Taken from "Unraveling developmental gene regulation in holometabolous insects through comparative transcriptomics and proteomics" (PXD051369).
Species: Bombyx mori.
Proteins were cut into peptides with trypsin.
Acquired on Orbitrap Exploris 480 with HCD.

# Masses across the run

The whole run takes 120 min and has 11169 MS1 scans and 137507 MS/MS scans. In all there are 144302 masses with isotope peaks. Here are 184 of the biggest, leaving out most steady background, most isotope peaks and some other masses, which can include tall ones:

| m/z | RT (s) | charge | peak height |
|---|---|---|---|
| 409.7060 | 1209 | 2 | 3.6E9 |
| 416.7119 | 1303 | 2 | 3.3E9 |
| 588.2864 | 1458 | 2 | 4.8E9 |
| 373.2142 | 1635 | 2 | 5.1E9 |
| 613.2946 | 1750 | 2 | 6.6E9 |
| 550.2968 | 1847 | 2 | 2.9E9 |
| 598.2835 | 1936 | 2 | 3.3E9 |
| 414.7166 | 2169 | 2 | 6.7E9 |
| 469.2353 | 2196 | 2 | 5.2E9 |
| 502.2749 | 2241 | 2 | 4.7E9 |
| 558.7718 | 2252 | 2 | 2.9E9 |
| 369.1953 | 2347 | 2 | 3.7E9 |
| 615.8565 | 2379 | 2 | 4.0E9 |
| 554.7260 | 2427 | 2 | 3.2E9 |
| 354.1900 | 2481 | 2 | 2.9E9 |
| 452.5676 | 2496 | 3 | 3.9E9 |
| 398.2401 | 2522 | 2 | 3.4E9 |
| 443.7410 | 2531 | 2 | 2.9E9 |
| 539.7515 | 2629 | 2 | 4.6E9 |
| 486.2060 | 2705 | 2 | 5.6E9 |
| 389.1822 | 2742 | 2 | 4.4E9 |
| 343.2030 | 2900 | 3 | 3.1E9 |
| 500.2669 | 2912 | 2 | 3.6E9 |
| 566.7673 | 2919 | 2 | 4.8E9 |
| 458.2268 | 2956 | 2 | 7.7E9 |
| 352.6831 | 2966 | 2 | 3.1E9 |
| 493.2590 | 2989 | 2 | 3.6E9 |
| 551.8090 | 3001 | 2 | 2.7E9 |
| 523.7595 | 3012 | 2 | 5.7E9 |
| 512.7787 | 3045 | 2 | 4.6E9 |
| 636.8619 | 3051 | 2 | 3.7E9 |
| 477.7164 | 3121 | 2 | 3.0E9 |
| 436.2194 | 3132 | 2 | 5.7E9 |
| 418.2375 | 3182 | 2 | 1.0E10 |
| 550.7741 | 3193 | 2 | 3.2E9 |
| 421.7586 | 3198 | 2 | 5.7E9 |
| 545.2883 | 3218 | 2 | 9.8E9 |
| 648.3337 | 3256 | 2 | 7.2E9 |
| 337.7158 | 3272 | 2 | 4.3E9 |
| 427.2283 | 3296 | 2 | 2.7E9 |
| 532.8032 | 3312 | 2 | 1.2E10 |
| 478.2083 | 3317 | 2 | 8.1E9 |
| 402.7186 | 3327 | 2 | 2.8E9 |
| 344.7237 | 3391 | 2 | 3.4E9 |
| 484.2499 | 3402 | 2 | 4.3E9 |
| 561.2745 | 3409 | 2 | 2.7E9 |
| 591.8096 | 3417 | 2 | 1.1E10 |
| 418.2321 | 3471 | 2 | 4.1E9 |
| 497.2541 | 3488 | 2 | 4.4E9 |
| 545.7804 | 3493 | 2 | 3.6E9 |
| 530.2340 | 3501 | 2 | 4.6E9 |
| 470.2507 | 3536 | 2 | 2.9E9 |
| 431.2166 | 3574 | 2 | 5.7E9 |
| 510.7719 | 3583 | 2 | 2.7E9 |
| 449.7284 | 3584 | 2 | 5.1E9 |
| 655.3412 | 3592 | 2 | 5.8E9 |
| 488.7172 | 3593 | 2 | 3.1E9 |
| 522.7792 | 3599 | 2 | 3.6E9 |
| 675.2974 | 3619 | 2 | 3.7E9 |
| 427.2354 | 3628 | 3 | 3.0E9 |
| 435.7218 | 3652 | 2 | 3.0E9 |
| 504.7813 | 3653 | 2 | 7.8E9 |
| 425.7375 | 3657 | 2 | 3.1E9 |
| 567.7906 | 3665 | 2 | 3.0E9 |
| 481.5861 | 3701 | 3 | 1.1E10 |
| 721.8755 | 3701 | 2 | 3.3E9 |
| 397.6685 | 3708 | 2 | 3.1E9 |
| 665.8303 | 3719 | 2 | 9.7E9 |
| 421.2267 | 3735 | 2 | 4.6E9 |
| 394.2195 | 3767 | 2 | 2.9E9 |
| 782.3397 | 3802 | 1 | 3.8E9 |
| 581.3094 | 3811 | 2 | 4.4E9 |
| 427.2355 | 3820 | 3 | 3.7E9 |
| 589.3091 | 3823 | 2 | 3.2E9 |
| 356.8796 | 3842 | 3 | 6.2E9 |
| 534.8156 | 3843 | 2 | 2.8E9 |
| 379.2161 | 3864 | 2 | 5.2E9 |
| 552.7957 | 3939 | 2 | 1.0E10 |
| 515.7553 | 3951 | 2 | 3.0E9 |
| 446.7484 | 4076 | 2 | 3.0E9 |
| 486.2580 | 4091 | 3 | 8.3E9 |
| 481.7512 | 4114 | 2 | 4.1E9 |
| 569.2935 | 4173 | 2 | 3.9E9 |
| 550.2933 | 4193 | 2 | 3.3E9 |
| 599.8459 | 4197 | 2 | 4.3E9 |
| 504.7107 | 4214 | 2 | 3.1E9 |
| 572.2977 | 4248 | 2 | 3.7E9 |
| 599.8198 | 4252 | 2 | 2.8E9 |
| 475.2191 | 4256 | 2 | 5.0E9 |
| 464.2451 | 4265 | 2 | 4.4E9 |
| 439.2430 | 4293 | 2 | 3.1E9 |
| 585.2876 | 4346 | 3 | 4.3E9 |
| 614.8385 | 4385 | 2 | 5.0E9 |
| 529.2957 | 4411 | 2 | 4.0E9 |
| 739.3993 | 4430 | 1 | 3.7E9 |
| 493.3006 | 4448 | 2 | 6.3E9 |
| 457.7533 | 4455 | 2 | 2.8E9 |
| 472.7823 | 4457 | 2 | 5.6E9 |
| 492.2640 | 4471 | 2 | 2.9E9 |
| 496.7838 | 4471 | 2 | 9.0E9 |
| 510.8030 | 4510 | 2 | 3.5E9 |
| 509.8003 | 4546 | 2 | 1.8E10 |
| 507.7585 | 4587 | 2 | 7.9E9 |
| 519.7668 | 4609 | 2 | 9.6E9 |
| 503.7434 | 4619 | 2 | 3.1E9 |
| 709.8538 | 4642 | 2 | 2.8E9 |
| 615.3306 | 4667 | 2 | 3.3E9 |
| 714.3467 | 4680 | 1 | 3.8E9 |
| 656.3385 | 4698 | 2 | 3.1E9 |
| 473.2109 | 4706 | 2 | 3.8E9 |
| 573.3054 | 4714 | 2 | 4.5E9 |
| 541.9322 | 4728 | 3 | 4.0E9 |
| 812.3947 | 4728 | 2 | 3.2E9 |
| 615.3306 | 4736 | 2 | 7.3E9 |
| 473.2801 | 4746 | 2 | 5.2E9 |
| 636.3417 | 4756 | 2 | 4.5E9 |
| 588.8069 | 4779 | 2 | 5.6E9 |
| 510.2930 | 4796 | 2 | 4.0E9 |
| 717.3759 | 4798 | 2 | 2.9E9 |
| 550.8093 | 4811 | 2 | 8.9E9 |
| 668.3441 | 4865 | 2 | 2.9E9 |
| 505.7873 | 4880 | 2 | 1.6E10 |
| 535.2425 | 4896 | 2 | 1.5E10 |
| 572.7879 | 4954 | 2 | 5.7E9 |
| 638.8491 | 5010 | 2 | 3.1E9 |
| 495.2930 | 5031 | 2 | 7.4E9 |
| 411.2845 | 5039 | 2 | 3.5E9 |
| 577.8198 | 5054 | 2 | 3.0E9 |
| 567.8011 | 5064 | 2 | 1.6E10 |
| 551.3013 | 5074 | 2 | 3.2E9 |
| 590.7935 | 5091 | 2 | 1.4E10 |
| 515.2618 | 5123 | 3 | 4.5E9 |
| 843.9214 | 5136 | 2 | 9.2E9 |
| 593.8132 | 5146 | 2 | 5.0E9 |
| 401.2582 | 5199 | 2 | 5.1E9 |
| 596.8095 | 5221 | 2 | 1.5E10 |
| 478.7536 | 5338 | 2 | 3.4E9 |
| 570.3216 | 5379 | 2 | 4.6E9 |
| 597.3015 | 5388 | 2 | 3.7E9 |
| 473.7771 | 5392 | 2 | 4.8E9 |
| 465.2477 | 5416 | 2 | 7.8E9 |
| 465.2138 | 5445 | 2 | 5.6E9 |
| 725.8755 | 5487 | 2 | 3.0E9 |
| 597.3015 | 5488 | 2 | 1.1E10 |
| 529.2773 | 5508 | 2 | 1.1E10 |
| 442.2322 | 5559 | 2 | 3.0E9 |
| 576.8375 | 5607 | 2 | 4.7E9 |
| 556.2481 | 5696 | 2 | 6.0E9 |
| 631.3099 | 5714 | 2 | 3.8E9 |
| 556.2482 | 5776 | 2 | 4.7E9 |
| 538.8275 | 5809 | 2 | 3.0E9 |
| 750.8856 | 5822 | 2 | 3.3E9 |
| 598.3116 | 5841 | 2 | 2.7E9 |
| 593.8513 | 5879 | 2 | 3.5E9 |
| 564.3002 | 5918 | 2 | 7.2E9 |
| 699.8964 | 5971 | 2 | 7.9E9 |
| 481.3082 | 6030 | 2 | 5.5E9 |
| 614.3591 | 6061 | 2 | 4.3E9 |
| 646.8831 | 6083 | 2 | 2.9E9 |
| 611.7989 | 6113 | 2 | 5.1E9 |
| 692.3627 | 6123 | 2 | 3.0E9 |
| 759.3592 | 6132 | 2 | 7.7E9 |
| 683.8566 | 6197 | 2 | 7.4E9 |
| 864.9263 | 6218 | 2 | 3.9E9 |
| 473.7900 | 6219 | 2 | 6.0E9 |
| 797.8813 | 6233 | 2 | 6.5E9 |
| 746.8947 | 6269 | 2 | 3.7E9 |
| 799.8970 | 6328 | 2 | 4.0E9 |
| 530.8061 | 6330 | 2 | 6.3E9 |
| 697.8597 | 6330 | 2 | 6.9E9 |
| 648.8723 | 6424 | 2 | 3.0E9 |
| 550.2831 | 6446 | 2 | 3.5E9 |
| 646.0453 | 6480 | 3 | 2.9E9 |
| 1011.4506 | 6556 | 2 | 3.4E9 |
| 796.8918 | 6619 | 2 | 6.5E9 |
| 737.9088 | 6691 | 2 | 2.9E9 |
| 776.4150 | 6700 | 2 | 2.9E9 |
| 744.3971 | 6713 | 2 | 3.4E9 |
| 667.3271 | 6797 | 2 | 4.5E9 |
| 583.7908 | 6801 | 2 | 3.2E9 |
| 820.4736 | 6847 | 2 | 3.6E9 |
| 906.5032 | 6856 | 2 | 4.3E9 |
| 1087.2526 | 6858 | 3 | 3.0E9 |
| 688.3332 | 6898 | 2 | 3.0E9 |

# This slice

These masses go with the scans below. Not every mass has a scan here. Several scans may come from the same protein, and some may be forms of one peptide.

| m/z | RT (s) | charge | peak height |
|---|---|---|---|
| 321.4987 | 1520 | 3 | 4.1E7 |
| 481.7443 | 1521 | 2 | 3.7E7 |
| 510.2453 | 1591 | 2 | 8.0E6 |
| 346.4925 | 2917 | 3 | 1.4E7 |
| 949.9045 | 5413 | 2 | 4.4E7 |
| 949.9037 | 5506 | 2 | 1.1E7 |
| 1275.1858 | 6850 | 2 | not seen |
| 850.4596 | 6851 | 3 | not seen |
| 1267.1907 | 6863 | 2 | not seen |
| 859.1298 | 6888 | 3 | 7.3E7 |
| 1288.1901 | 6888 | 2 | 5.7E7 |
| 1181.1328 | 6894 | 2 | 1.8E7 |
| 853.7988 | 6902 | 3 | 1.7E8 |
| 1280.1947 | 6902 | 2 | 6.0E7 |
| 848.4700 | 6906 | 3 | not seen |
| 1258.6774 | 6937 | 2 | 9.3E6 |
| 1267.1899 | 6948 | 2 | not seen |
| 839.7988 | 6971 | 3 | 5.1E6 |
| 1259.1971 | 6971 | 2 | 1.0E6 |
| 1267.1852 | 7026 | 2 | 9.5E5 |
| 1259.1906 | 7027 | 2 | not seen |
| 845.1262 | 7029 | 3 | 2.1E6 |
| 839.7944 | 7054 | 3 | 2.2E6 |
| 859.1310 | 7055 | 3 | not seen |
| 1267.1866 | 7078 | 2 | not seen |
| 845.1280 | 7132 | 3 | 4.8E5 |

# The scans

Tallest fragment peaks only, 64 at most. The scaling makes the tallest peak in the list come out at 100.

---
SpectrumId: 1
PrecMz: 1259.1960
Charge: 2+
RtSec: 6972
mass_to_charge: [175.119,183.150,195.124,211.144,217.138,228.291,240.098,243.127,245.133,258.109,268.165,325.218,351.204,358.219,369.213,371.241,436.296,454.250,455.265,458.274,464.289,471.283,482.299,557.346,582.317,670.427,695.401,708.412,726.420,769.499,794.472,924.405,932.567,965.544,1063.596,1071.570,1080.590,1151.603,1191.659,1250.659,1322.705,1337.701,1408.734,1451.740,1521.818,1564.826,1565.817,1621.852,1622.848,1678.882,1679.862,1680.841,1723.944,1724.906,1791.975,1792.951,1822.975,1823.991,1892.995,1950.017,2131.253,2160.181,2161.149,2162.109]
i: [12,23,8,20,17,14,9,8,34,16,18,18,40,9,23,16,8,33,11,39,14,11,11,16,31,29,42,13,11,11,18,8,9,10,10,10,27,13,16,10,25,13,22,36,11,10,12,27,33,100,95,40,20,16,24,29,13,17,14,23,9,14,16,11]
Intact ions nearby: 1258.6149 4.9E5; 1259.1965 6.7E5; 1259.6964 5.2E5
Proposed sequence: LMLPLGTIGGLEMQMYVIVSPVR (prob. 90%)
Explained peaks: 175.119 -> y_1+, 371.241 -> y_3+, 458.274 -> y_4+, 557.346 -> y_5+, 670.427 -> y_6+, 769.499 -> y_7+, 932.567 -> y_8+, 1063.596 -> y_9+, 1191.659 -> y_10+, 1322.705 -> y_11+, 1451.740 -> y_12+, 1564.826 -> y_13+, 1621.852 -> y_14+, 1678.882 -> y_15+, 1791.975 -> y_16+, 1892.995 -> y_17+, 1950.017 -> y_18+, 2160.181 -> y_20+, 1080.590 -> y_20++, 245.133 -> b_2+, 358.219 -> b_3+, 455.265 -> b_4+, 726.420 -> b_7+, 1071.570 -> y_20-H2O++, 708.412 -> b_7-H2O+, 217.138 -> a_2+, 1250.659 -> p-NH3++, 183.150 -> internal LP-CO, 211.144 -> internal LP, 268.165 -> internal PLG, 369.213 -> internal PLGT, 482.299 -> internal PLGTI, 1565.817 -> y_13+ 13C, 1622.848 -> y_14+ 13C

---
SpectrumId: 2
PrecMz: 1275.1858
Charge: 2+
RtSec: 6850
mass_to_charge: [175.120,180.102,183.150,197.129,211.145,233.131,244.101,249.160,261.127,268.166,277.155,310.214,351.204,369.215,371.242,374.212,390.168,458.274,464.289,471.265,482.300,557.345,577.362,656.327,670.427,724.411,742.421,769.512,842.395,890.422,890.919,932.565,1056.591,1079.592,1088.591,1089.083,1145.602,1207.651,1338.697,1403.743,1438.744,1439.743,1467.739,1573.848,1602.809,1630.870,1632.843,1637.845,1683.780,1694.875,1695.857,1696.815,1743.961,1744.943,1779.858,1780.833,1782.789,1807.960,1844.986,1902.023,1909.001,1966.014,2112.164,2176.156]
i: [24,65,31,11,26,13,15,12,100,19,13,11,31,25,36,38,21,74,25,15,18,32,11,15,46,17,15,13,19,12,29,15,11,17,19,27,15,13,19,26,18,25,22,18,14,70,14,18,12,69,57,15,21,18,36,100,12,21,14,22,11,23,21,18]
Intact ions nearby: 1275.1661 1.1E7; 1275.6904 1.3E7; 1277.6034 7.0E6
Relative to scan 1, this peptide measures about 31.98 Da heavier. Shared peaks include that scan's y_1+, y_3+, y_4+, y_5+, y_6+ and y_8+.
Proposed sequence: LM[Oxidation]LPLGTIGGLEMQM[Oxidation]YVIVSPVR (prob. 99%)
Explained peaks: 175.120 -> y_1+, 371.242 -> y_3+, 458.274 -> y_4+, 557.345 -> y_5+, 670.427 -> y_6+, 932.565 -> y_8+, 1079.592 -> y_9+, 1207.651 -> y_10+, 1338.697 -> y_11+, 1467.739 -> y_12+, 1637.845 -> y_14+, 1694.875 -> y_15+, 1807.960 -> y_16+, 1909.001 -> y_17+, 1966.014 -> y_18+, 2176.156 -> y_20+, 1088.591 -> y_20++, 261.127 -> b_2+, 374.212 -> b_3+, 471.265 -> b_4+, 742.421 -> b_7+, 1403.743 -> y_12-CH4SO+, 1573.848 -> y_14-CH4SO+, 1630.870 -> y_15-CH4SO+, 1743.961 -> y_16-CH4SO+, 1902.023 -> y_18-CH4SO+, 2112.164 -> y_20-CH4SO+, 197.129 -> b_2-CH4SO+, 310.214 -> b_3-CH4SO+, 724.411 -> b_7-H2O+, 233.131 -> a_2+, 183.150 -> internal LP-CO, 211.145 -> internal LP, 268.166 -> internal PLG, 369.215 -> internal PLGT, 482.300 -> internal PLGTI, 1089.083 -> y_20++ 13C

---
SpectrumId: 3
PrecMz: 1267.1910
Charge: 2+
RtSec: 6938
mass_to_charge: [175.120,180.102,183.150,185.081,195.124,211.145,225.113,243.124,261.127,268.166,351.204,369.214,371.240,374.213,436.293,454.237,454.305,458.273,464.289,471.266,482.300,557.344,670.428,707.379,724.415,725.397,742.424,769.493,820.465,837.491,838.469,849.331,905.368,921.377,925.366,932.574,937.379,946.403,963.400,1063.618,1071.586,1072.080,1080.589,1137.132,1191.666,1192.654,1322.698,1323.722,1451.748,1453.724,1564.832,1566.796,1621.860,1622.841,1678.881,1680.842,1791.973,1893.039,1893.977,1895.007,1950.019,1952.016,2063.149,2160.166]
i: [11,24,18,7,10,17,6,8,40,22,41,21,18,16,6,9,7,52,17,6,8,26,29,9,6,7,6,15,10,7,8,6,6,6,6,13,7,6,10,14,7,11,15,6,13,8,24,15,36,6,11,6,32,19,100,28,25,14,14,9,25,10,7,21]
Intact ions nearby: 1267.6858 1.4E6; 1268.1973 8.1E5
Relative to scan 2, this peptide measures about 15.99 Da lighter. The peaks in common include that scan's b_4+, b_7+, y_1+, y_3+, y_4+, y_5+, y_6+ and y_8+. Shifted by that mass: that scan's y_9+ to 1063.618, y_10+ to 1191.666, y_11+ to 1322.698, y_12+ to 1451.748, y_14+ to 1621.860.
Proposed sequence: LM[Oxidation]LPLGTIGGLEMQMYVIVSPVR (prob. 99%)
Explained peaks: 175.120 -> y_1+, 371.240 -> y_3+, 458.273 -> y_4+, 557.344 -> y_5+, 670.428 -> y_6+, 769.493 -> y_7+, 932.574 -> y_8+, 1063.618 -> y_9+, 1191.666 -> y_10+, 1322.698 -> y_11+, 1451.748 -> y_12+, 1564.832 -> y_13+, 1621.860 -> y_14+, 1678.881 -> y_15+, 1791.973 -> y_16+, 1893.039 -> y_17+, 1950.019 -> y_18+, 2063.149 -> y_19+, 2160.166 -> y_20+, 1080.589 -> y_20++, 1137.132 -> y_21++, 261.127 -> b_2+, 374.213 -> b_3+, 471.266 -> b_4+, 742.424 -> b_7+, 1071.586 -> y_20-H2O++, 1072.080 -> y_20-NH3++, 724.415 -> b_7-H2O+, 837.491 -> b_8-H2O+, 1453.724 -> b_14-NH3+, 183.150 -> internal LP-CO, 211.145 -> internal LP, 268.166 -> internal PLG, 369.214 -> internal PLGT, 482.300 -> internal PLGTI

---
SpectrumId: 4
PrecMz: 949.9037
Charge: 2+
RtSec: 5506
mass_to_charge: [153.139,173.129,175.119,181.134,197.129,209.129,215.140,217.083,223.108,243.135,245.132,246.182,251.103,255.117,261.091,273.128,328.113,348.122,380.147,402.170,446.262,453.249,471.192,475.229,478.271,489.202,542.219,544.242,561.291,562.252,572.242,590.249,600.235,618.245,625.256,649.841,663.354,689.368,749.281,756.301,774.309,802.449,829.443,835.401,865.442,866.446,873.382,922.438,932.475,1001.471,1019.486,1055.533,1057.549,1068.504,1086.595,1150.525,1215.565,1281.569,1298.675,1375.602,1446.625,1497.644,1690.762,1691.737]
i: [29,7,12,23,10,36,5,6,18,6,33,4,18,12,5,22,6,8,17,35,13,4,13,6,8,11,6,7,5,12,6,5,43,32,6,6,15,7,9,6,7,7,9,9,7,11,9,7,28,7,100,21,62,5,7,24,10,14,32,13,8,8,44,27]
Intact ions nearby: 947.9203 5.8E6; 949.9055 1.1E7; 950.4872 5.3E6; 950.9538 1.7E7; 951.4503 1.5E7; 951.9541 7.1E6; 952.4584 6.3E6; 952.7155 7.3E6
Proposed sequence: [Acetyl]-VMESEMMPSGDGQTMVK (prob. 90%)
Explained peaks: 246.182 -> y_2+, 478.271 -> y_4+, 663.354 -> y_6+, 835.401 -> y_8+, 922.438 -> y_9+, 1019.486 -> y_10+, 1150.525 -> y_11+, 1281.569 -> y_12+, 1497.644 -> y_14+, 273.128 -> b_2+, 402.170 -> b_3+, 489.202 -> b_4+, 618.245 -> b_5+, 749.281 -> b_6+, 1001.471 -> y_10-H2O+, 255.117 -> b_2-H2O+, 471.192 -> b_4-H2O+, 600.235 -> b_5-H2O+, 245.132 -> a_2+, 590.249 -> a_5+, 217.083 -> internal ES, 261.091 -> internal ME, 348.122 -> internal MES, 542.219 -> internal PSGDGQ

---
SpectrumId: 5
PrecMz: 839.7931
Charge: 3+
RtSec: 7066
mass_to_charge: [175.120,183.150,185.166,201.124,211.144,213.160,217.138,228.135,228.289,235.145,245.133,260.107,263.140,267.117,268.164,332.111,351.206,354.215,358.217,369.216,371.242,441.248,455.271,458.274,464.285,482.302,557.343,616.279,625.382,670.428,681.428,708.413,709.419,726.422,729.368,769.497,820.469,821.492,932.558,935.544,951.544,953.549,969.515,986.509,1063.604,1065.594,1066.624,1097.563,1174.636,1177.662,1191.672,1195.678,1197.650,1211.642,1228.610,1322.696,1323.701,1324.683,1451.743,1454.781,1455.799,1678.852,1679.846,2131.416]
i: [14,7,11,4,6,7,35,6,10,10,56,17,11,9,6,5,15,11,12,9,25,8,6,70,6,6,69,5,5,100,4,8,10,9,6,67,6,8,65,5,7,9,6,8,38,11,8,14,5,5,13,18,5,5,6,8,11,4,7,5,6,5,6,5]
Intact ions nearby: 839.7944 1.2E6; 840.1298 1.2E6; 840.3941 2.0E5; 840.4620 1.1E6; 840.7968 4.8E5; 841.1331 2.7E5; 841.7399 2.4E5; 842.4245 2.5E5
The same neutral mass as scan 1, at another charge, but 2 min later. The peaks in common include scan 1's y_5+, y_6+, y_7+, y_8+, y_9+, y_10+, y_11+ and y_12+.
Proposed sequence: LMLPLGTIGGLEMQMYVIVSPVR (prob. 99%)
Explained peaks: 175.120 -> y_1+, 371.242 -> y_3+, 458.274 -> y_4+, 557.343 -> y_5+, 670.428 -> y_6+, 769.497 -> y_7+, 932.558 -> y_8+, 1063.604 -> y_9+, 1191.672 -> y_10+, 1322.696 -> y_11+, 1451.743 -> y_12+, 245.133 -> b_2+, 358.217 -> b_3+, 455.271 -> b_4+, 625.382 -> b_6+, 726.422 -> b_7+, 953.549 -> b_10+, 1195.678 -> b_12+, 1454.781 -> b_14+, 354.215 -> y_3-NH3+, 441.248 -> y_4-NH3+, 1174.636 -> y_10-NH3+, 708.413 -> b_7-H2O+, 821.492 -> b_8-H2O+, 935.544 -> b_10-H2O+, 1177.662 -> b_12-H2O+, 217.138 -> a_2+, 183.150 -> internal LP-CO, 185.166 -> internal VI-CO, 211.144 -> internal LP, 213.160 -> internal VI, 228.135 -> internal IGG, 235.145 -> internal YV-CO, 260.107 -> internal MQ, 263.140 -> internal YV, 369.216 -> internal PLGT, 482.302 -> internal PLGTI, 1323.701 -> y_11+ 13C

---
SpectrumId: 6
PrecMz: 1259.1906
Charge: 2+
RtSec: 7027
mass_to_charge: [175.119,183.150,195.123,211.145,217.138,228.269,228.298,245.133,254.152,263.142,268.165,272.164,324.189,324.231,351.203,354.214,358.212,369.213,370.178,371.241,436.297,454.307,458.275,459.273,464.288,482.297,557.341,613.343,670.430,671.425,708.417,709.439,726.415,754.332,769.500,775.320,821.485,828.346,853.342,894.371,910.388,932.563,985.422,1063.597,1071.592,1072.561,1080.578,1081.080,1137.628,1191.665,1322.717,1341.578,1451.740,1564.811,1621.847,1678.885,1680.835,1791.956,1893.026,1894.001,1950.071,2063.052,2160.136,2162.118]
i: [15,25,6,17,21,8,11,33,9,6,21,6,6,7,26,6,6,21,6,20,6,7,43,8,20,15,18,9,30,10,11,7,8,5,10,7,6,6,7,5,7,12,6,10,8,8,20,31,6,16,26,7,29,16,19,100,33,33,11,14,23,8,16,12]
The same neutral mass as scan 5, in a different charge state. Shared peaks include that scan's y_5+, y_6+, y_7+, y_8+, y_9+, y_10+, y_11+ and y_12+.
Proposed sequence: LMLPLGTIGGLEMQMYVIVSPVR (prob. 99%)
Explained peaks: 175.119 -> y_1+, 371.241 -> y_3+, 458.275 -> y_4+, 557.341 -> y_5+, 670.430 -> y_6+, 769.500 -> y_7+, 932.563 -> y_8+, 1063.597 -> y_9+, 1191.665 -> y_10+, 1322.717 -> y_11+, 1451.740 -> y_12+, 1564.811 -> y_13+, 1621.847 -> y_14+, 1678.885 -> y_15+, 1791.956 -> y_16+, 1893.026 -> y_17+, 2160.136 -> y_20+, 1080.578 -> y_20++, 245.133 -> b_2+, 358.212 -> b_3+, 726.415 -> b_7+, 354.214 -> y_3-NH3+, 1071.592 -> y_20-H2O++, 708.417 -> b_7-H2O+, 821.485 -> b_8-H2O+, 217.138 -> a_2+, 183.150 -> internal LP-CO, 211.145 -> internal LP, 263.142 -> internal YV, 268.165 -> internal PLG, 324.231 -> internal LPL, 369.213 -> internal PLGT, 482.297 -> internal PLGTI, 1081.080 -> y_20++ 13C

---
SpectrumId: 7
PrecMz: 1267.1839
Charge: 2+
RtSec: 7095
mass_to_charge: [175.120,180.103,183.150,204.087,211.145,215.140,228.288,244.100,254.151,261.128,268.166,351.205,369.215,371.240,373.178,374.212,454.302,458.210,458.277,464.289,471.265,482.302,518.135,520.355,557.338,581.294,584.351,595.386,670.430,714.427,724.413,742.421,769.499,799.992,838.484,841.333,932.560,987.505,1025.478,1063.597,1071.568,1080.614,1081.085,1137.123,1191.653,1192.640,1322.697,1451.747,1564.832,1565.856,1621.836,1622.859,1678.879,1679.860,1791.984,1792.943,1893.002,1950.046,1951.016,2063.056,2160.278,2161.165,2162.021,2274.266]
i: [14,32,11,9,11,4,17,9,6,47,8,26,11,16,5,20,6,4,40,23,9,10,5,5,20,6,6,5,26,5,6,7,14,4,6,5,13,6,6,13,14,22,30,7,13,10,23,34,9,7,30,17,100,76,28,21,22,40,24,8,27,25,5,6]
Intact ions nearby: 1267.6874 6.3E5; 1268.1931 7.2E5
Same precursor as scan 3, but 3 min later. The peaks in common include that scan's y_12+, y_13+, y_14+, y_15+, y_16+, y_17+, y_18+ and y_21++.
Proposed sequence: LM[Oxidation]LPLGTIGGLEMQMYVIVSPVR (prob. 99%)
Explained peaks: 175.120 -> y_1+, 371.240 -> y_3+, 458.277 -> y_4+, 557.338 -> y_5+, 670.430 -> y_6+, 769.499 -> y_7+, 932.560 -> y_8+, 1063.597 -> y_9+, 1191.653 -> y_10+, 1322.697 -> y_11+, 1451.747 -> y_12+, 1564.832 -> y_13+, 1621.836 -> y_14+, 1678.879 -> y_15+, 1791.984 -> y_16+, 1893.002 -> y_17+, 1950.046 -> y_18+, 1137.123 -> y_21++, 261.128 -> b_2+, 374.212 -> b_3+, 471.265 -> b_4+, 584.351 -> b_5+, 742.421 -> b_7+, 1071.568 -> y_20-H2O++, 520.355 -> b_5-CH4SO+, 724.413 -> b_7-H2O+, 714.427 -> a_7+, 183.150 -> internal LP-CO, 211.145 -> internal LP, 215.140 -> internal TI, 268.166 -> internal PLG, 369.215 -> internal PLGT, 482.302 -> internal PLGTI

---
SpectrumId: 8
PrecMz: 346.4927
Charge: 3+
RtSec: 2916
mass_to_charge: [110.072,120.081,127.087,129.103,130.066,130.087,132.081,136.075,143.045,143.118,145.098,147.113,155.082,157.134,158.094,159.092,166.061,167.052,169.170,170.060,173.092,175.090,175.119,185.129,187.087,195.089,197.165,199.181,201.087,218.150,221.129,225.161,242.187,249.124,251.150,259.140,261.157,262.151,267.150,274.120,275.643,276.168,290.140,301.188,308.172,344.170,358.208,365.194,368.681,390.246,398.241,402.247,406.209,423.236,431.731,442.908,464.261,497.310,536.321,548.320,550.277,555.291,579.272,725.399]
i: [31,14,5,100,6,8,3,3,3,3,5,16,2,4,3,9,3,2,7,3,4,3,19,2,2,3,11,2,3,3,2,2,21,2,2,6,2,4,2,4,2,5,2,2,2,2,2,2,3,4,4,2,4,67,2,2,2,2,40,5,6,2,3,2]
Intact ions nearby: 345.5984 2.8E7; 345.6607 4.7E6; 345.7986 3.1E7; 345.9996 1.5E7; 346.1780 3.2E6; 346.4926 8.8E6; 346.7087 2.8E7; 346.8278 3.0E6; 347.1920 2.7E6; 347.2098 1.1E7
Proposed sequence: DWWC[Carbamidomethyl]KSR (prob. 90%)
Explained peaks: 175.119 -> y_1+, 262.151 -> y_2+, 390.246 -> y_3+, 550.277 -> y_4+, 275.643 -> y_4++, 368.681 -> y_5++, 158.094 -> y_1-NH3+, 274.120 -> a_2+, 159.092 -> imm(W)

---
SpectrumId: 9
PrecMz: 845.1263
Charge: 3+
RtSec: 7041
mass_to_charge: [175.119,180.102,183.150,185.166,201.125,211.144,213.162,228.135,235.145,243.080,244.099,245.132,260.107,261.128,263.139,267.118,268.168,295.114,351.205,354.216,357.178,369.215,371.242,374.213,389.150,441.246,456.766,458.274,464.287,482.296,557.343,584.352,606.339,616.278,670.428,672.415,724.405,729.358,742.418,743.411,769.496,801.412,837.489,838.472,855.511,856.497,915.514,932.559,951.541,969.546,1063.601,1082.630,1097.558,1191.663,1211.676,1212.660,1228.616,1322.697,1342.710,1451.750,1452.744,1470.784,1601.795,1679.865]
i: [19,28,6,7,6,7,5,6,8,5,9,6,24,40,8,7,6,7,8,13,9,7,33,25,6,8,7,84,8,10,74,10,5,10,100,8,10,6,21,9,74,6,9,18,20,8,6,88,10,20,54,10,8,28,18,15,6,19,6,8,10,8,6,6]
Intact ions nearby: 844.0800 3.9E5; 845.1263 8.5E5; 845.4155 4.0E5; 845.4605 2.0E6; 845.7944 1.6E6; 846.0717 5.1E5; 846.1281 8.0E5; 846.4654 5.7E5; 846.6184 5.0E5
The same neutral mass as scan 7, at another charge. Recurring here: scan 7's y_5+, y_6+, y_7+, y_8+, y_9+, y_10+, y_11+ and y_12+.
Proposed sequence: LM[Oxidation]LPLGTIGGLEMQMYVIVSPVR (prob. 99%)
Explained peaks: 175.119 -> y_1+, 371.242 -> y_3+, 458.274 -> y_4+, 557.343 -> y_5+, 670.428 -> y_6+, 769.496 -> y_7+, 932.559 -> y_8+, 1063.601 -> y_9+, 1191.663 -> y_10+, 1322.697 -> y_11+, 1451.750 -> y_12+, 261.128 -> b_2+, 374.213 -> b_3+, 584.352 -> b_5+, 742.418 -> b_7+, 855.511 -> b_8+, 969.546 -> b_10+, 1082.630 -> b_11+, 1211.676 -> b_12+, 1342.710 -> b_13+, 1470.784 -> b_14+, 354.216 -> y_3-NH3+, 441.246 -> y_4-NH3+, 724.405 -> b_7-H2O+, 837.489 -> b_8-H2O+, 951.541 -> b_10-H2O+, 183.150 -> internal LP-CO, 185.166 -> internal VI-CO, 211.144 -> internal LP, 213.162 -> internal VI, 228.135 -> internal IGG, 235.145 -> internal YV-CO, 260.107 -> internal MQ, 263.139 -> internal YV, 267.118 -> internal MY-CO, 268.168 -> internal PLG, 295.114 -> internal MY, 357.178 -> internal GGLE, 369.215 -> internal PLGT, 389.150 -> internal EMQ, 482.296 -> internal PLGTI, 1452.744 -> y_12+ 13C

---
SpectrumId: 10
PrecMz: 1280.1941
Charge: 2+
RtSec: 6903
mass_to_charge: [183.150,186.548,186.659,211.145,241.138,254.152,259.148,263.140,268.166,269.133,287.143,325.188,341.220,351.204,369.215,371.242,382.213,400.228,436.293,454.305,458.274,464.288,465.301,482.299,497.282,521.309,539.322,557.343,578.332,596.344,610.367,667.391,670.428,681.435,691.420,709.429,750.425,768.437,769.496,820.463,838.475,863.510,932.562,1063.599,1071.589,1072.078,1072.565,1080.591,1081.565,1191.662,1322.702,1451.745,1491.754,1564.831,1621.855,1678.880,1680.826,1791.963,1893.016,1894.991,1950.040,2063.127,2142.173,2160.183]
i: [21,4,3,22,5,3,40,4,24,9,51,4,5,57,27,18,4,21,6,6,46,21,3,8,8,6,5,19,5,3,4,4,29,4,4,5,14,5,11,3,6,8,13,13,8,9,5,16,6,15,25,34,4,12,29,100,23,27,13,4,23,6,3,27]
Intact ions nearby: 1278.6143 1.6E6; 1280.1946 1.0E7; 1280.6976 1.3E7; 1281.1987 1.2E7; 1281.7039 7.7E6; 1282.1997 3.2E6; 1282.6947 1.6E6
Compared with scan 2, the neutral mass is about 10.02 Da heavier. The peaks in common include scan 2's y_3+, y_4+, y_5+, y_6+ and y_8+.
Proposed sequence: [Delta:H(2)C(2)]-LM[Oxidation]LPLGTIGGLEMQMYVIVSPVR (prob. 85%)
Explained peaks: 371.242 -> y_3+, 458.274 -> y_4+, 557.343 -> y_5+, 670.428 -> y_6+, 769.496 -> y_7+, 932.562 -> y_8+, 1063.599 -> y_9+, 1191.662 -> y_10+, 1322.702 -> y_11+, 1451.745 -> y_12+, 1564.831 -> y_13+, 1621.855 -> y_14+, 1678.880 -> y_15+, 1791.963 -> y_16+, 1893.016 -> y_17+, 1950.040 -> y_18+, 2063.127 -> y_19+, 2160.183 -> y_20+, 1080.591 -> y_20++, 287.143 -> b_2+, 400.228 -> b_3+, 497.282 -> b_4+, 610.367 -> b_5+, 667.391 -> b_6+, 768.437 -> b_7+, 2142.173 -> y_20-H2O+, 1071.589 -> y_20-H2O++, 1072.078 -> y_20-NH3++, 269.133 -> b_2-H2O+, 750.425 -> b_7-H2O+, 863.510 -> b_8-H2O+, 259.148 -> a_2+, 183.150 -> internal LP-CO, 211.145 -> internal LP, 263.140 -> internal YV, 268.166 -> internal PLG, 341.220 -> internal IGGL, 369.215 -> internal PLGT, 482.299 -> internal PLGTI, 539.322 -> internal PLGTIG

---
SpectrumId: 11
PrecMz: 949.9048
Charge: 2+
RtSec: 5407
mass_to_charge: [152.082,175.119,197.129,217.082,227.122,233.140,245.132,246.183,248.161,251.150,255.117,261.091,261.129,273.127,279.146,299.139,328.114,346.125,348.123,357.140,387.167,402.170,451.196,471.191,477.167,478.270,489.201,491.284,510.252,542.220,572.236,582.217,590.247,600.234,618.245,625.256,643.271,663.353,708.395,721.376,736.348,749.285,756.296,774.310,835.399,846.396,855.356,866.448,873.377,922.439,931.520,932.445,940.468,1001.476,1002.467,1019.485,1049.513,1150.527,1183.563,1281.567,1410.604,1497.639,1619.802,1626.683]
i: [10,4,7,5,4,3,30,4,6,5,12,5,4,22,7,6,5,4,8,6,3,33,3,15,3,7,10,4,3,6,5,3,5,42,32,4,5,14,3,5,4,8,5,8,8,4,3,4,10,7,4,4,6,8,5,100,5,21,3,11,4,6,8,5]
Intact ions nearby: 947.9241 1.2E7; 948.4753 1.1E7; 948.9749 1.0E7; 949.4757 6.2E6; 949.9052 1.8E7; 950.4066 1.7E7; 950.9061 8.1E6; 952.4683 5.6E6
Same precursor as scan 4, but 2 min earlier. The peaks in common include scan 4's y_4+, y_6+, y_8+, y_9+, y_10+, y_11+, y_12+ and y_14+.
Proposed sequence: [Acetyl]-VMESEMMPSGDGQTMVK (prob. 90%)
Explained peaks: 246.183 -> y_2+, 478.270 -> y_4+, 663.353 -> y_6+, 835.399 -> y_8+, 922.439 -> y_9+, 1019.485 -> y_10+, 1150.527 -> y_11+, 1281.567 -> y_12+, 1410.604 -> y_13+, 1497.639 -> y_14+, 1626.683 -> y_15+, 273.127 -> b_2+, 402.170 -> b_3+, 489.201 -> b_4+, 618.245 -> b_5+, 749.285 -> b_6+, 1001.476 -> y_10-H2O+, 1002.467 -> y_10-NH3+, 255.117 -> b_2-H2O+, 471.191 -> b_4-H2O+, 600.234 -> b_5-H2O+, 245.132 -> a_2+, 590.247 -> a_5+, 217.082 -> internal ES, 261.091 -> internal ME, 328.114 -> internal ESE-H2O, 346.125 -> internal ESE, 348.123 -> internal MES, 357.140 -> internal PSGD, 477.167 -> internal MESE, 542.220 -> internal PSGDGQ

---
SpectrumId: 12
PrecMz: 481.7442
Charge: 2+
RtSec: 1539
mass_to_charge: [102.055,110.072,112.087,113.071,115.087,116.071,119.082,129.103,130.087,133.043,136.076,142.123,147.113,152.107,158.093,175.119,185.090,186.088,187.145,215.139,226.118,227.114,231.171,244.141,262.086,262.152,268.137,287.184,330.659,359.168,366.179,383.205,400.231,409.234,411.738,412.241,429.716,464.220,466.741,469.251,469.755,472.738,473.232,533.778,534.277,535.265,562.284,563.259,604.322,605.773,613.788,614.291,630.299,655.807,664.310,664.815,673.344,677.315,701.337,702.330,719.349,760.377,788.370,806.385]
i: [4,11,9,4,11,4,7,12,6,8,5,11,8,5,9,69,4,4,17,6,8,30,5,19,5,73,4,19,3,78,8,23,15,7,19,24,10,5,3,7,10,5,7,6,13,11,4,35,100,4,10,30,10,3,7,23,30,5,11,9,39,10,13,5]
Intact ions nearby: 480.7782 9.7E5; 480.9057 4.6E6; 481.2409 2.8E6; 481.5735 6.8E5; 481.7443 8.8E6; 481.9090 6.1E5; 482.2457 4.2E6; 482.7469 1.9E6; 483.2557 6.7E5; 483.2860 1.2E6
Proposed sequence: SRN[Deamidated]GFPQR (prob. 99%)
Explained peaks: 175.119 -> y_1+, 400.231 -> y_3+, 604.322 -> y_5+, 719.349 -> y_6+, 244.141 -> b_2+, 359.168 -> b_3+, 563.259 -> b_5+, 330.659 -> b_6++, 788.370 -> b_7+, 158.093 -> y_1-NH3+, 383.205 -> y_3-NH3+, 429.716 -> y_7-NH3++, 227.114 -> b_2-NH3+, 535.265 -> a_5+, 760.377 -> a_7+, 472.738 -> p-H2O++, 473.232 -> p-NH3++, 226.118 -> internal PQ, 112.087 -> imm(R-NH3)

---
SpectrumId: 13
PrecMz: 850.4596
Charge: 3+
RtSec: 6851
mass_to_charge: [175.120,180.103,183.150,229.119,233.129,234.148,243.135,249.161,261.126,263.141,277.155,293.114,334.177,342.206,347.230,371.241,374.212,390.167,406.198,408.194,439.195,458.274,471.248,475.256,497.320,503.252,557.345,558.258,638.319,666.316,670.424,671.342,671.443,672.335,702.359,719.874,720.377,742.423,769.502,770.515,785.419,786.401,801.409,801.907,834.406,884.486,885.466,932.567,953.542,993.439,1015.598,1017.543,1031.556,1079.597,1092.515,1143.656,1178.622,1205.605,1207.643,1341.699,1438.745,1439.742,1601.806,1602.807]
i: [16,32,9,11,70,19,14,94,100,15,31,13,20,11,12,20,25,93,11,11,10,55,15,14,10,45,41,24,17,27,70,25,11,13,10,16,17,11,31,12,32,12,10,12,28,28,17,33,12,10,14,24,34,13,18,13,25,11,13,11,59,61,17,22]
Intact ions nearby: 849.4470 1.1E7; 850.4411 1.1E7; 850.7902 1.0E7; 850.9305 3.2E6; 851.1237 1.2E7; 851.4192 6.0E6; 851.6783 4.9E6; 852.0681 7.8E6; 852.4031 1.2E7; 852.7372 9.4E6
The same neutral mass as scan 2, in a different charge state and at about the same time. Shared peaks include that scan's y_1+, y_3+, y_4+, y_5+, y_6+, y_8+, y_9+ and y_10+.
Proposed sequence: LM[Oxidation]LPLGTIGGLEMQM[Oxidation]YVIVSPVR (prob. 99%)
Explained peaks: 175.120 -> y_1+, 371.241 -> y_3+, 458.274 -> y_4+, 557.345 -> y_5+, 670.424 -> y_6+, 769.502 -> y_7+, 932.567 -> y_8+, 1079.597 -> y_9+, 1207.643 -> y_10+, 261.126 -> b_2+, 374.212 -> b_3+, 742.423 -> b_7+, 1015.598 -> y_9-CH4SO+, 1143.656 -> y_10-CH4SO+, 1031.556 -> y_19-NH3++, 233.129 -> a_2+

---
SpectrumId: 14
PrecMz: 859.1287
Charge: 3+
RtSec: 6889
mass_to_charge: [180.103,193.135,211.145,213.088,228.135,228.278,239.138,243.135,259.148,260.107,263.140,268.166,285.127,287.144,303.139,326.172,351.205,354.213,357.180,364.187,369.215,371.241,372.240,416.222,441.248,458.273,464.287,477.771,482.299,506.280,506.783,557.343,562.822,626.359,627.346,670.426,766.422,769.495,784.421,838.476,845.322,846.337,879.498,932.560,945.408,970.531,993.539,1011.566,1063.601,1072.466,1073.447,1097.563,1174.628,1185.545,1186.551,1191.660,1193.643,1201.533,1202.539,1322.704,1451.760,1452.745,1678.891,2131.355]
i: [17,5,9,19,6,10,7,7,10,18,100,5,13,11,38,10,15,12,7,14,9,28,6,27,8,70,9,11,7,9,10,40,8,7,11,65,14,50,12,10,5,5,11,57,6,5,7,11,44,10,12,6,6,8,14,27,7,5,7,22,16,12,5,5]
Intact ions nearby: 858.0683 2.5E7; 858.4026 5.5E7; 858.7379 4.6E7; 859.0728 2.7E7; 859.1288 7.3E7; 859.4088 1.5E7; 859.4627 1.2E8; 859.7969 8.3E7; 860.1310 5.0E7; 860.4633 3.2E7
Relative to scan 2, this peptide measures about 26.01 Da heavier. The peaks in common include that scan's y_3+, y_4+, y_5+, y_6+ and y_8+.
Proposed sequence: [Acetyl]-LM[Oxidation]LPLGTIGGLEMQMYVIVSPVR (prob. 85%)
Explained peaks: 371.241 -> y_3+, 458.273 -> y_4+, 557.343 -> y_5+, 670.426 -> y_6+, 769.495 -> y_7+, 932.560 -> y_8+, 1063.601 -> y_9+, 1191.660 -> y_10+, 1322.704 -> y_11+, 303.139 -> b_2+, 416.222 -> b_3+, 626.359 -> b_5+, 1011.566 -> b_10+, 354.213 -> y_3-NH3+, 441.248 -> y_4-NH3+, 1174.628 -> y_10-NH3+, 239.138 -> b_2-CH4SO+, 285.127 -> b_2-H2O+, 766.422 -> b_7-H2O+, 879.498 -> b_8-H2O+, 993.539 -> b_10-H2O+, 211.145 -> internal LP, 228.135 -> internal IGG, 243.135 -> internal LE, 260.107 -> internal MQ, 263.140 -> internal YV, 268.166 -> internal PLG, 357.180 -> internal GGLE, 369.215 -> internal PLGT, 482.299 -> internal PLGTI

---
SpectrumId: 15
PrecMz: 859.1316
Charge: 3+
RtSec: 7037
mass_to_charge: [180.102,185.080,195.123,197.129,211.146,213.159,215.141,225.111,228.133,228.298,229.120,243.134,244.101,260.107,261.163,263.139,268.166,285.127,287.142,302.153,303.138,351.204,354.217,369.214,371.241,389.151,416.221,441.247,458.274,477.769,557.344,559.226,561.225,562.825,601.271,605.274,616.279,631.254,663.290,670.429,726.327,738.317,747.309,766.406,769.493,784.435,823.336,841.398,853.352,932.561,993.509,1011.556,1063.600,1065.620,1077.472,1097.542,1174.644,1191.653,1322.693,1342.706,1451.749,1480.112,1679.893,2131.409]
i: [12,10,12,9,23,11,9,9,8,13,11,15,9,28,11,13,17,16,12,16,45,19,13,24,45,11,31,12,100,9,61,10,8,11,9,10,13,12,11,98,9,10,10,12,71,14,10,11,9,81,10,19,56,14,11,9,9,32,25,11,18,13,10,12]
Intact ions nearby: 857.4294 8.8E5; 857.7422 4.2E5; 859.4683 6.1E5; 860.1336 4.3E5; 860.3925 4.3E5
The same precursor as scan 14, but 2 min later. Recurring here: scan 14's y_4+, y_5+, y_6+, y_7+, y_8+, y_9+, y_10+ and y_11+.
Proposed sequence: [Acetyl]-LM[Oxidation]LPLGTIGGLEMQMYVIVSPVR (prob. 90%)
Explained peaks: 371.241 -> y_3+, 458.274 -> y_4+, 557.344 -> y_5+, 670.429 -> y_6+, 769.493 -> y_7+, 932.561 -> y_8+, 1063.600 -> y_9+, 1191.653 -> y_10+, 1322.693 -> y_11+, 1451.749 -> y_12+, 303.138 -> b_2+, 416.221 -> b_3+, 784.435 -> b_7+, 1011.556 -> b_10+, 354.217 -> y_3-NH3+, 441.247 -> y_4-NH3+, 1174.644 -> y_10-NH3+, 285.127 -> b_2-H2O+, 766.406 -> b_7-H2O+, 197.129 -> internal PV, 211.146 -> internal LP, 213.159 -> internal VI, 215.141 -> internal TI, 228.133 -> internal IGG, 243.134 -> internal LE, 260.107 -> internal MQ, 263.139 -> internal YV, 268.166 -> internal PLG, 369.214 -> internal PLGT, 389.151 -> internal EMQ

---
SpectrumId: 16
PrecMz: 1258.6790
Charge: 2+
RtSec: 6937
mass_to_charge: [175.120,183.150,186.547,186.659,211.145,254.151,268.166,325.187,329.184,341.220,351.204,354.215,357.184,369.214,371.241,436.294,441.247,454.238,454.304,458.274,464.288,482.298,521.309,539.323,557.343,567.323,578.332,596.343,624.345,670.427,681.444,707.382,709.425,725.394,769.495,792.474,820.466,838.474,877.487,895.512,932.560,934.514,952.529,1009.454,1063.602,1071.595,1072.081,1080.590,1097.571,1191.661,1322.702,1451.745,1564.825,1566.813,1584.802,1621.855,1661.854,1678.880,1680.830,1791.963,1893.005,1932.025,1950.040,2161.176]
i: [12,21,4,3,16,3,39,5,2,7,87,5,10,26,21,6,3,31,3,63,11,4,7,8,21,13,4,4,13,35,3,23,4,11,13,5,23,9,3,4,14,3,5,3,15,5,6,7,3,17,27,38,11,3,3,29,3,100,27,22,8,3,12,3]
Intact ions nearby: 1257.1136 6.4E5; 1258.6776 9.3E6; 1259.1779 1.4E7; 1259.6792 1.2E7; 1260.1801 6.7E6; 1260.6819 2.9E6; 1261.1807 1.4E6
Proposed sequence: no peptide assigned

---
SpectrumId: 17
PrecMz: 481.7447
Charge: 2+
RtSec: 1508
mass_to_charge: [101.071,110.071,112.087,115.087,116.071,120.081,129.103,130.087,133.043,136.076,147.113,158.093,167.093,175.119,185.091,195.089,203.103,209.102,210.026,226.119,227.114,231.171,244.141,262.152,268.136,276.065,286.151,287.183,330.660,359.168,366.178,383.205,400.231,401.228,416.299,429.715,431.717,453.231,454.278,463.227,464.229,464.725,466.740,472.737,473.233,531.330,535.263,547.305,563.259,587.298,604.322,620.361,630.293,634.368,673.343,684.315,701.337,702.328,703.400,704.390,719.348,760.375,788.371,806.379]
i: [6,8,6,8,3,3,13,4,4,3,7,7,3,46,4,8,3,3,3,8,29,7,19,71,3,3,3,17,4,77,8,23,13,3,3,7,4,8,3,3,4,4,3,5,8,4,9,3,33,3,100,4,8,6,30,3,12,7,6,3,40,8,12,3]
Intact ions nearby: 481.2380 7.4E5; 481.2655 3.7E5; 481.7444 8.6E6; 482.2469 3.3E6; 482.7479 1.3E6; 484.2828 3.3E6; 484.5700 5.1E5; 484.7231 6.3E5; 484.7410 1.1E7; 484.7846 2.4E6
The same precursor as scan 12. Shared peaks include scan 12's b_3+, b_5+, b_6++, b_7+, y_1+, y_3+, y_5+ and y_6+.
Proposed sequence: SRN[Deamidated]GFPQR (prob. 99%)
Explained peaks: 175.119 -> y_1+, 400.231 -> y_3+, 547.305 -> y_4+, 604.322 -> y_5+, 719.348 -> y_6+, 244.141 -> b_2+, 359.168 -> b_3+, 563.259 -> b_5+, 330.660 -> b_6++, 788.371 -> b_7+, 158.093 -> y_1-NH3+, 286.151 -> y_2-NH3+, 383.205 -> y_3-NH3+, 587.298 -> y_5-NH3+, 702.328 -> y_6-NH3+, 429.715 -> y_7-NH3++, 227.114 -> b_2-NH3+, 535.263 -> a_5+, 760.375 -> a_7+, 472.737 -> p-H2O++, 473.233 -> p-NH3++, 226.119 -> internal PQ, 101.071 -> imm(Q), 112.087 -> imm(R-NH3), 120.081 -> imm(F)

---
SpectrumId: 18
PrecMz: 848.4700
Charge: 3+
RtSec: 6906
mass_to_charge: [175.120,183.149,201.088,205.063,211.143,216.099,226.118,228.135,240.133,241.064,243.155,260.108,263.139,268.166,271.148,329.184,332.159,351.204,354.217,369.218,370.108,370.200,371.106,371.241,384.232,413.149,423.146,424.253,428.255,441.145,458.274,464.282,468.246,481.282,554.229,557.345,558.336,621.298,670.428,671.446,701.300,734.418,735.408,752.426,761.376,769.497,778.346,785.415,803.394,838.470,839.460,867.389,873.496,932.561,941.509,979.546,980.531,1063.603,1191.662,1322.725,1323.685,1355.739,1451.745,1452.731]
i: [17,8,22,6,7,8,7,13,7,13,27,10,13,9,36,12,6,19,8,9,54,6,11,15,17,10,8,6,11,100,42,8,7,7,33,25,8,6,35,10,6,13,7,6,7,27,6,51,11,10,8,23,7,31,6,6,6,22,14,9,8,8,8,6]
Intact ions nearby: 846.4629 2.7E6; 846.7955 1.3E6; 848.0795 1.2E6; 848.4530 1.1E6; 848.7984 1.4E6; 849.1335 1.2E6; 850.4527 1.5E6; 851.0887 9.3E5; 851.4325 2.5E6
Compared with scan 10, the neutral mass is about 15.99 Da lighter. Recurring here: scan 10's y_4+, y_5+, y_6+, y_7+, y_8+, y_9+, y_10+ and y_12+.
Proposed sequence: [Delta:H(2)C(2)]-LMLPLGTIGGLEMQMYVIVSPVR (prob. 85%)
Explained peaks: 175.120 -> y_1+, 371.241 -> y_3+, 458.274 -> y_4+, 557.345 -> y_5+, 670.428 -> y_6+, 769.497 -> y_7+, 932.561 -> y_8+, 1063.603 -> y_9+, 1191.662 -> y_10+, 1451.745 -> y_12+, 271.148 -> b_2+, 384.232 -> b_3+, 481.282 -> b_4+, 354.217 -> y_3-NH3+, 243.155 -> a_2+, 228.135 -> internal IGG, 268.166 -> internal PLG, 329.184 -> internal GTIG

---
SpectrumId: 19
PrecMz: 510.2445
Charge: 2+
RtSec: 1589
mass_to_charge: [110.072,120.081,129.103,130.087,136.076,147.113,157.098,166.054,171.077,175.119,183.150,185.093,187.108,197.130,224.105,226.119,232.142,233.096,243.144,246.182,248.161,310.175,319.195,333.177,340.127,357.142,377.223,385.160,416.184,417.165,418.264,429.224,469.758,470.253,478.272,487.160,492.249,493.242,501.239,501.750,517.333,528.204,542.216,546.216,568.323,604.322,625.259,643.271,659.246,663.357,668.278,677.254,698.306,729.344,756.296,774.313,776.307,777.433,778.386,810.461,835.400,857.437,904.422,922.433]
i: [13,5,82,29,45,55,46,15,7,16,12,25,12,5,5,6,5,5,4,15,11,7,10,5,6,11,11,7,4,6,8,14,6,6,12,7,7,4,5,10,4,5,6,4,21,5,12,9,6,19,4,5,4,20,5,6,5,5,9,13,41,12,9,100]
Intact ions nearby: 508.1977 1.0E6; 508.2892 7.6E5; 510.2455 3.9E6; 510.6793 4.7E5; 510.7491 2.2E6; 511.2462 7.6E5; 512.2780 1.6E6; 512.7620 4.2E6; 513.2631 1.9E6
Compared with scan 4, the neutral mass is about 879.32 Da lighter. Shared peaks include scan 4's y_2+, y_4+, y_6+, y_8+ and y_9+.
Proposed sequence: PSGDGQTMVK (prob. 99%)
Explained peaks: 147.113 -> y_1+, 246.182 -> y_2+, 377.223 -> y_3+, 478.272 -> y_4+, 663.357 -> y_6+, 778.386 -> y_7+, 835.400 -> y_8+, 922.433 -> y_9+, 185.093 -> b_2+, 357.142 -> b_4+, 643.271 -> b_7+, 774.313 -> b_8+, 129.103 -> y_1-H2O+, 130.087 -> y_1-NH3+, 904.422 -> y_9-H2O+, 224.105 -> b_3-H2O+, 625.259 -> b_7-H2O+, 756.296 -> b_8-H2O+, 157.098 -> a_2+, 501.239 -> p-H2O++, 233.096 -> internal TM

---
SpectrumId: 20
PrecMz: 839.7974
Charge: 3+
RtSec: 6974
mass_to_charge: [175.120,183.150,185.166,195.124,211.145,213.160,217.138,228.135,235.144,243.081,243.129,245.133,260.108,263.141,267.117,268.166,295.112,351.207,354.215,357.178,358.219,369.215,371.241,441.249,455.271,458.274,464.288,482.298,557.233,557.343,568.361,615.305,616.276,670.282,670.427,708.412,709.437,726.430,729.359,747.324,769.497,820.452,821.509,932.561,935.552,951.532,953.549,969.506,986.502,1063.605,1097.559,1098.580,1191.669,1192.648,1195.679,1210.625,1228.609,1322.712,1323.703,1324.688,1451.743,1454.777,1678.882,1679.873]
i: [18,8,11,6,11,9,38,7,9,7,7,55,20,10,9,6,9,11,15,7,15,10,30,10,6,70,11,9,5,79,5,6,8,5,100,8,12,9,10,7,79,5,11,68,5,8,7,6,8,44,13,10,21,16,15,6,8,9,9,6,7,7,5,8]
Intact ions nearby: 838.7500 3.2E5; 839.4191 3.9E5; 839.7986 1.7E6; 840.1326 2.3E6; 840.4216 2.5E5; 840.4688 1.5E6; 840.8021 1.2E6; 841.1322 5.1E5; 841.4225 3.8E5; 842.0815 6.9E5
Same neutral mass as scan 6, in a different charge state. The peaks in common include that scan's y_6+, y_7+, y_8+, y_9+, y_10+, y_11+, y_12+ and y_15+.
Proposed sequence: LMLPLGTIGGLEMQMYVIVSPVR (prob. 99%)
Explained peaks: 175.120 -> y_1+, 371.241 -> y_3+, 458.274 -> y_4+, 557.343 -> y_5+, 670.427 -> y_6+, 769.497 -> y_7+, 932.561 -> y_8+, 1063.605 -> y_9+, 1191.669 -> y_10+, 1322.712 -> y_11+, 1451.743 -> y_12+, 1678.882 -> y_15+, 245.133 -> b_2+, 358.219 -> b_3+, 455.271 -> b_4+, 568.361 -> b_5+, 726.430 -> b_7+, 953.549 -> b_10+, 1195.679 -> b_12+, 1454.777 -> b_14+, 354.215 -> y_3-NH3+, 441.249 -> y_4-NH3+, 708.412 -> b_7-H2O+, 821.509 -> b_8-H2O+, 935.552 -> b_10-H2O+, 217.138 -> a_2+, 183.150 -> internal LP-CO, 185.166 -> internal VI-CO, 211.145 -> internal LP, 213.160 -> internal VI, 228.135 -> internal IGG, 235.144 -> internal YV-CO, 260.108 -> internal MQ, 263.141 -> internal YV, 267.117 -> internal MY-CO, 268.166 -> internal PLG, 295.112 -> internal MY, 357.178 -> internal GGLE, 369.215 -> internal PLGT, 482.298 -> internal PLGTI, 1679.873 -> y_15+ 13C

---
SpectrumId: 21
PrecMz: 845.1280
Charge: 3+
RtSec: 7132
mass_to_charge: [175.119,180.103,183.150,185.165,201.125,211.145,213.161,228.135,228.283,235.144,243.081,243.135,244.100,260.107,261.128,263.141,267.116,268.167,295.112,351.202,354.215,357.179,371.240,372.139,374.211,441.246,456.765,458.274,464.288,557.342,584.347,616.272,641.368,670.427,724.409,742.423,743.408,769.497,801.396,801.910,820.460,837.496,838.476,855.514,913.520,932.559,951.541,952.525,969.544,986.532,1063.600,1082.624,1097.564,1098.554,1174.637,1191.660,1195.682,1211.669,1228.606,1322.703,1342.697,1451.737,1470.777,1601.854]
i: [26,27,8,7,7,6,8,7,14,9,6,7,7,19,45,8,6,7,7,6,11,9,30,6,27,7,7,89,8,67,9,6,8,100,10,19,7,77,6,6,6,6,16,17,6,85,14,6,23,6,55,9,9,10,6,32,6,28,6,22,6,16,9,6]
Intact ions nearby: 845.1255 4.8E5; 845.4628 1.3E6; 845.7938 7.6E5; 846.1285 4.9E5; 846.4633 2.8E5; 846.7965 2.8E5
The same precursor as scan 9, but 2 min later. Recurring here: that scan's y_5+, y_6+, y_7+, y_8+, y_9+, y_10+, y_11+ and y_12+.
Proposed sequence: LM[Oxidation]LPLGTIGGLEMQMYVIVSPVR (prob. 99%)
Explained peaks: 175.119 -> y_1+, 371.240 -> y_3+, 458.274 -> y_4+, 557.342 -> y_5+, 670.427 -> y_6+, 769.497 -> y_7+, 932.559 -> y_8+, 1063.600 -> y_9+, 1191.660 -> y_10+, 1322.703 -> y_11+, 1451.737 -> y_12+, 261.128 -> b_2+, 374.211 -> b_3+, 584.347 -> b_5+, 641.368 -> b_6+, 742.423 -> b_7+, 855.514 -> b_8+, 969.544 -> b_10+, 1082.624 -> b_11+, 1211.669 -> b_12+, 1342.697 -> b_13+, 1470.777 -> b_14+, 354.215 -> y_3-NH3+, 441.246 -> y_4-NH3+, 1174.637 -> y_10-NH3+, 724.409 -> b_7-H2O+, 837.496 -> b_8-H2O+, 951.541 -> b_10-H2O+, 183.150 -> internal LP-CO, 185.165 -> internal VI-CO, 211.145 -> internal LP, 213.161 -> internal VI, 228.135 -> internal IGG, 235.144 -> internal YV-CO, 243.135 -> internal LE, 260.107 -> internal MQ, 263.141 -> internal YV, 267.116 -> internal MY-CO, 268.167 -> internal PLG, 295.112 -> internal MY, 357.179 -> internal GGLE

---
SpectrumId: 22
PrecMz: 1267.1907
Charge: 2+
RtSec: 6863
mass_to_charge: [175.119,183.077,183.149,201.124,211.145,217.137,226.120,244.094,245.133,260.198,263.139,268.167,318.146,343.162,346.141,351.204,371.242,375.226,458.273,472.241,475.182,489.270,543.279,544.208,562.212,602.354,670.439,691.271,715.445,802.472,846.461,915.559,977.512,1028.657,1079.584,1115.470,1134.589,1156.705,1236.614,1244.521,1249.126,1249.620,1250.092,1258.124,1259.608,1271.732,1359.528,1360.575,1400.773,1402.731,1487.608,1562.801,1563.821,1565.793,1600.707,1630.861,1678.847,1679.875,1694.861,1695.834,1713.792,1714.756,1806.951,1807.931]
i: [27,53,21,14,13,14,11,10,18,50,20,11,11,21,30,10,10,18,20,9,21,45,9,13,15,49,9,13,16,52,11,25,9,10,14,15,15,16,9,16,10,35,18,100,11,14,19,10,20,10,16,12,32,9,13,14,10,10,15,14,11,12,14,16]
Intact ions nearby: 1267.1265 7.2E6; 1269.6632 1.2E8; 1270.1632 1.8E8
The same precursor as scan 3. A modification may sit on another residue here, which would move the fragments between the two sites. Shared peaks include that scan's y_1+, y_3+ and y_4+.
Proposed sequence: LMLPLGTIGGLEMQM[Oxidation]YVIVSPVR (prob. 80%); alternatively LMLPLGTIGGLEM[Oxidation]QMYVIVSPVR (prob. 10%)
Explained peaks for the first candidate: 175.119 -> y_1+, 371.242 -> y_3+, 458.273 -> y_4+, 1079.584 -> y_9+, 1694.861 -> y_15+, 1807.931 -> y_16+, 245.133 -> b_2+, 1562.801 -> y_13-H2O+, 1630.861 -> y_15-CH4SO+, 217.137 -> a_2+

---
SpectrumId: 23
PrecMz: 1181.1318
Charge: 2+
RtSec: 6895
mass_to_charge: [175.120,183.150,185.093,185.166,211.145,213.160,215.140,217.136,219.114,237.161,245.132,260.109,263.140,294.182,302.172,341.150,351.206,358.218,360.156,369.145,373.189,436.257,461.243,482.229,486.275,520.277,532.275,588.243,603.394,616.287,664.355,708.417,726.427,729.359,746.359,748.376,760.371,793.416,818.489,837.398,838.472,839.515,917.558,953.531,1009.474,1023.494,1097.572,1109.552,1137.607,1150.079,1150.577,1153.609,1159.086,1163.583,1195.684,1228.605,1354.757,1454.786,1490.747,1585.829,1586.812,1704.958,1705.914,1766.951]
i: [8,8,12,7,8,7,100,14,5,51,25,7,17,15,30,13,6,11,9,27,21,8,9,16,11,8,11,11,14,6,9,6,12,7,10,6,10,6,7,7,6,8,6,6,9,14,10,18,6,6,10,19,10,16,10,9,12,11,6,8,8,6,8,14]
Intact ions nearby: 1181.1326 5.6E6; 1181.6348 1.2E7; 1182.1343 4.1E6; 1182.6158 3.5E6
Compared with scan 5, the neutral mass is about 156.11 Da lighter. The peaks in common include scan 5's b_2+, b_3+, b_7+, b_12+ and b_14+. Moved by the same mass: scan 5's y_3+ to 215.140 (y_2+ here), y_4+ to 302.172 (y_3+ here).
Proposed sequence: LMLPLGTIGGLEMQMYVIVSPV (prob. 90%)
Explained peaks: 215.140 -> y_2+, 302.172 -> y_3+, 245.132 -> b_2+, 358.218 -> b_3+, 726.427 -> b_7+, 839.515 -> b_8+, 1195.684 -> b_12+, 1454.786 -> b_14+, 1585.829 -> b_15+, 708.417 -> b_7-H2O+, 217.136 -> a_2+

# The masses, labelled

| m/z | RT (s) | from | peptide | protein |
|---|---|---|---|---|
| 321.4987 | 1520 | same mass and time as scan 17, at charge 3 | SRN[Deamidated]GFPQR | SP1 |
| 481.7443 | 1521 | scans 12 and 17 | SRN[Deamidated]GFPQR | SP1 |
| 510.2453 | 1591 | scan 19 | PSGDGQTMVK | SP1 |
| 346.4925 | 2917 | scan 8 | DWWC[Carbamidomethyl]KSR | SP1 |
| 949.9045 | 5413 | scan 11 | [Acetyl]-VMESEMMPSGDGQTMVK | SP1 |
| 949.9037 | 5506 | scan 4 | [Acetyl]-VMESEMMPSGDGQTMVK | SP1 |
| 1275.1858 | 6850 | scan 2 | LM[Oxidation]LPLGTIGGLEMQM[Oxidation]YVIVSPVR | SP1 |
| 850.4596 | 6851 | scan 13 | LM[Oxidation]LPLGTIGGLEMQM[Oxidation]YVIVSPVR | SP1 |
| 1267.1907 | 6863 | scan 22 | LMLPLGTIGGLEMQM[Oxidation]YVIVSPVR (site uncertain) | SP1 |
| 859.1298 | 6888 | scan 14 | [Acetyl]-LM[Oxidation]LPLGTIGGLEMQMYVIVSPVR | SP1 |
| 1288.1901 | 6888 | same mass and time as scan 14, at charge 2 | [Acetyl]-LM[Oxidation]LPLGTIGGLEMQMYVIVSPVR | SP1 |
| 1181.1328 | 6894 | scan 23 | LMLPLGTIGGLEMQMYVIVSPV | SP1 |
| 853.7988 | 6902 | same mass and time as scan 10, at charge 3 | [Delta:H(2)C(2)]-LM[Oxidation]LPLGTIGGLEMQMYVIVSPVR | SP1 |
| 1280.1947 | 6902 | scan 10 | [Delta:H(2)C(2)]-LM[Oxidation]LPLGTIGGLEMQMYVIVSPVR | SP1 |
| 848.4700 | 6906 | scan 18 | [Delta:H(2)C(2)]-LMLPLGTIGGLEMQMYVIVSPVR | SP1 |
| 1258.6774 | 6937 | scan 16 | no label | - |
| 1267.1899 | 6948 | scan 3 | LM[Oxidation]LPLGTIGGLEMQMYVIVSPVR | SP1 |
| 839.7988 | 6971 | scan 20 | LMLPLGTIGGLEMQMYVIVSPVR | SP1 |
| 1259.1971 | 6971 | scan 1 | LMLPLGTIGGLEMQMYVIVSPVR | SP1 |
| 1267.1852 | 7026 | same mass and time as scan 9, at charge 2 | LM[Oxidation]LPLGTIGGLEMQMYVIVSPVR | SP1 |
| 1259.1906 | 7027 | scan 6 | LMLPLGTIGGLEMQMYVIVSPVR | SP1 |
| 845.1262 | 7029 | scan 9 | LM[Oxidation]LPLGTIGGLEMQMYVIVSPVR | SP1 |
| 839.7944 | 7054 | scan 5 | LMLPLGTIGGLEMQMYVIVSPVR | SP1 |
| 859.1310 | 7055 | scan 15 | [Acetyl]-LM[Oxidation]LPLGTIGGLEMQMYVIVSPVR | SP1 |
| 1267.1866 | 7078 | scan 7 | LM[Oxidation]LPLGTIGGLEMQMYVIVSPVR | SP1 |
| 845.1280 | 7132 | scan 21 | LM[Oxidation]LPLGTIGGLEMQMYVIVSPVR | SP1 |

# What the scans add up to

- Scans 1, 2, 3, 4, 5, 6, 7, 8, 9, 10, 11, 12, 13, 14, 15, 17, 18, 19, 20, 21, 22 and 23: 6 peptides of Sex-specific storage-protein 1 (SP1, P09179). These scans cover residues 590-642 of its 747 residues.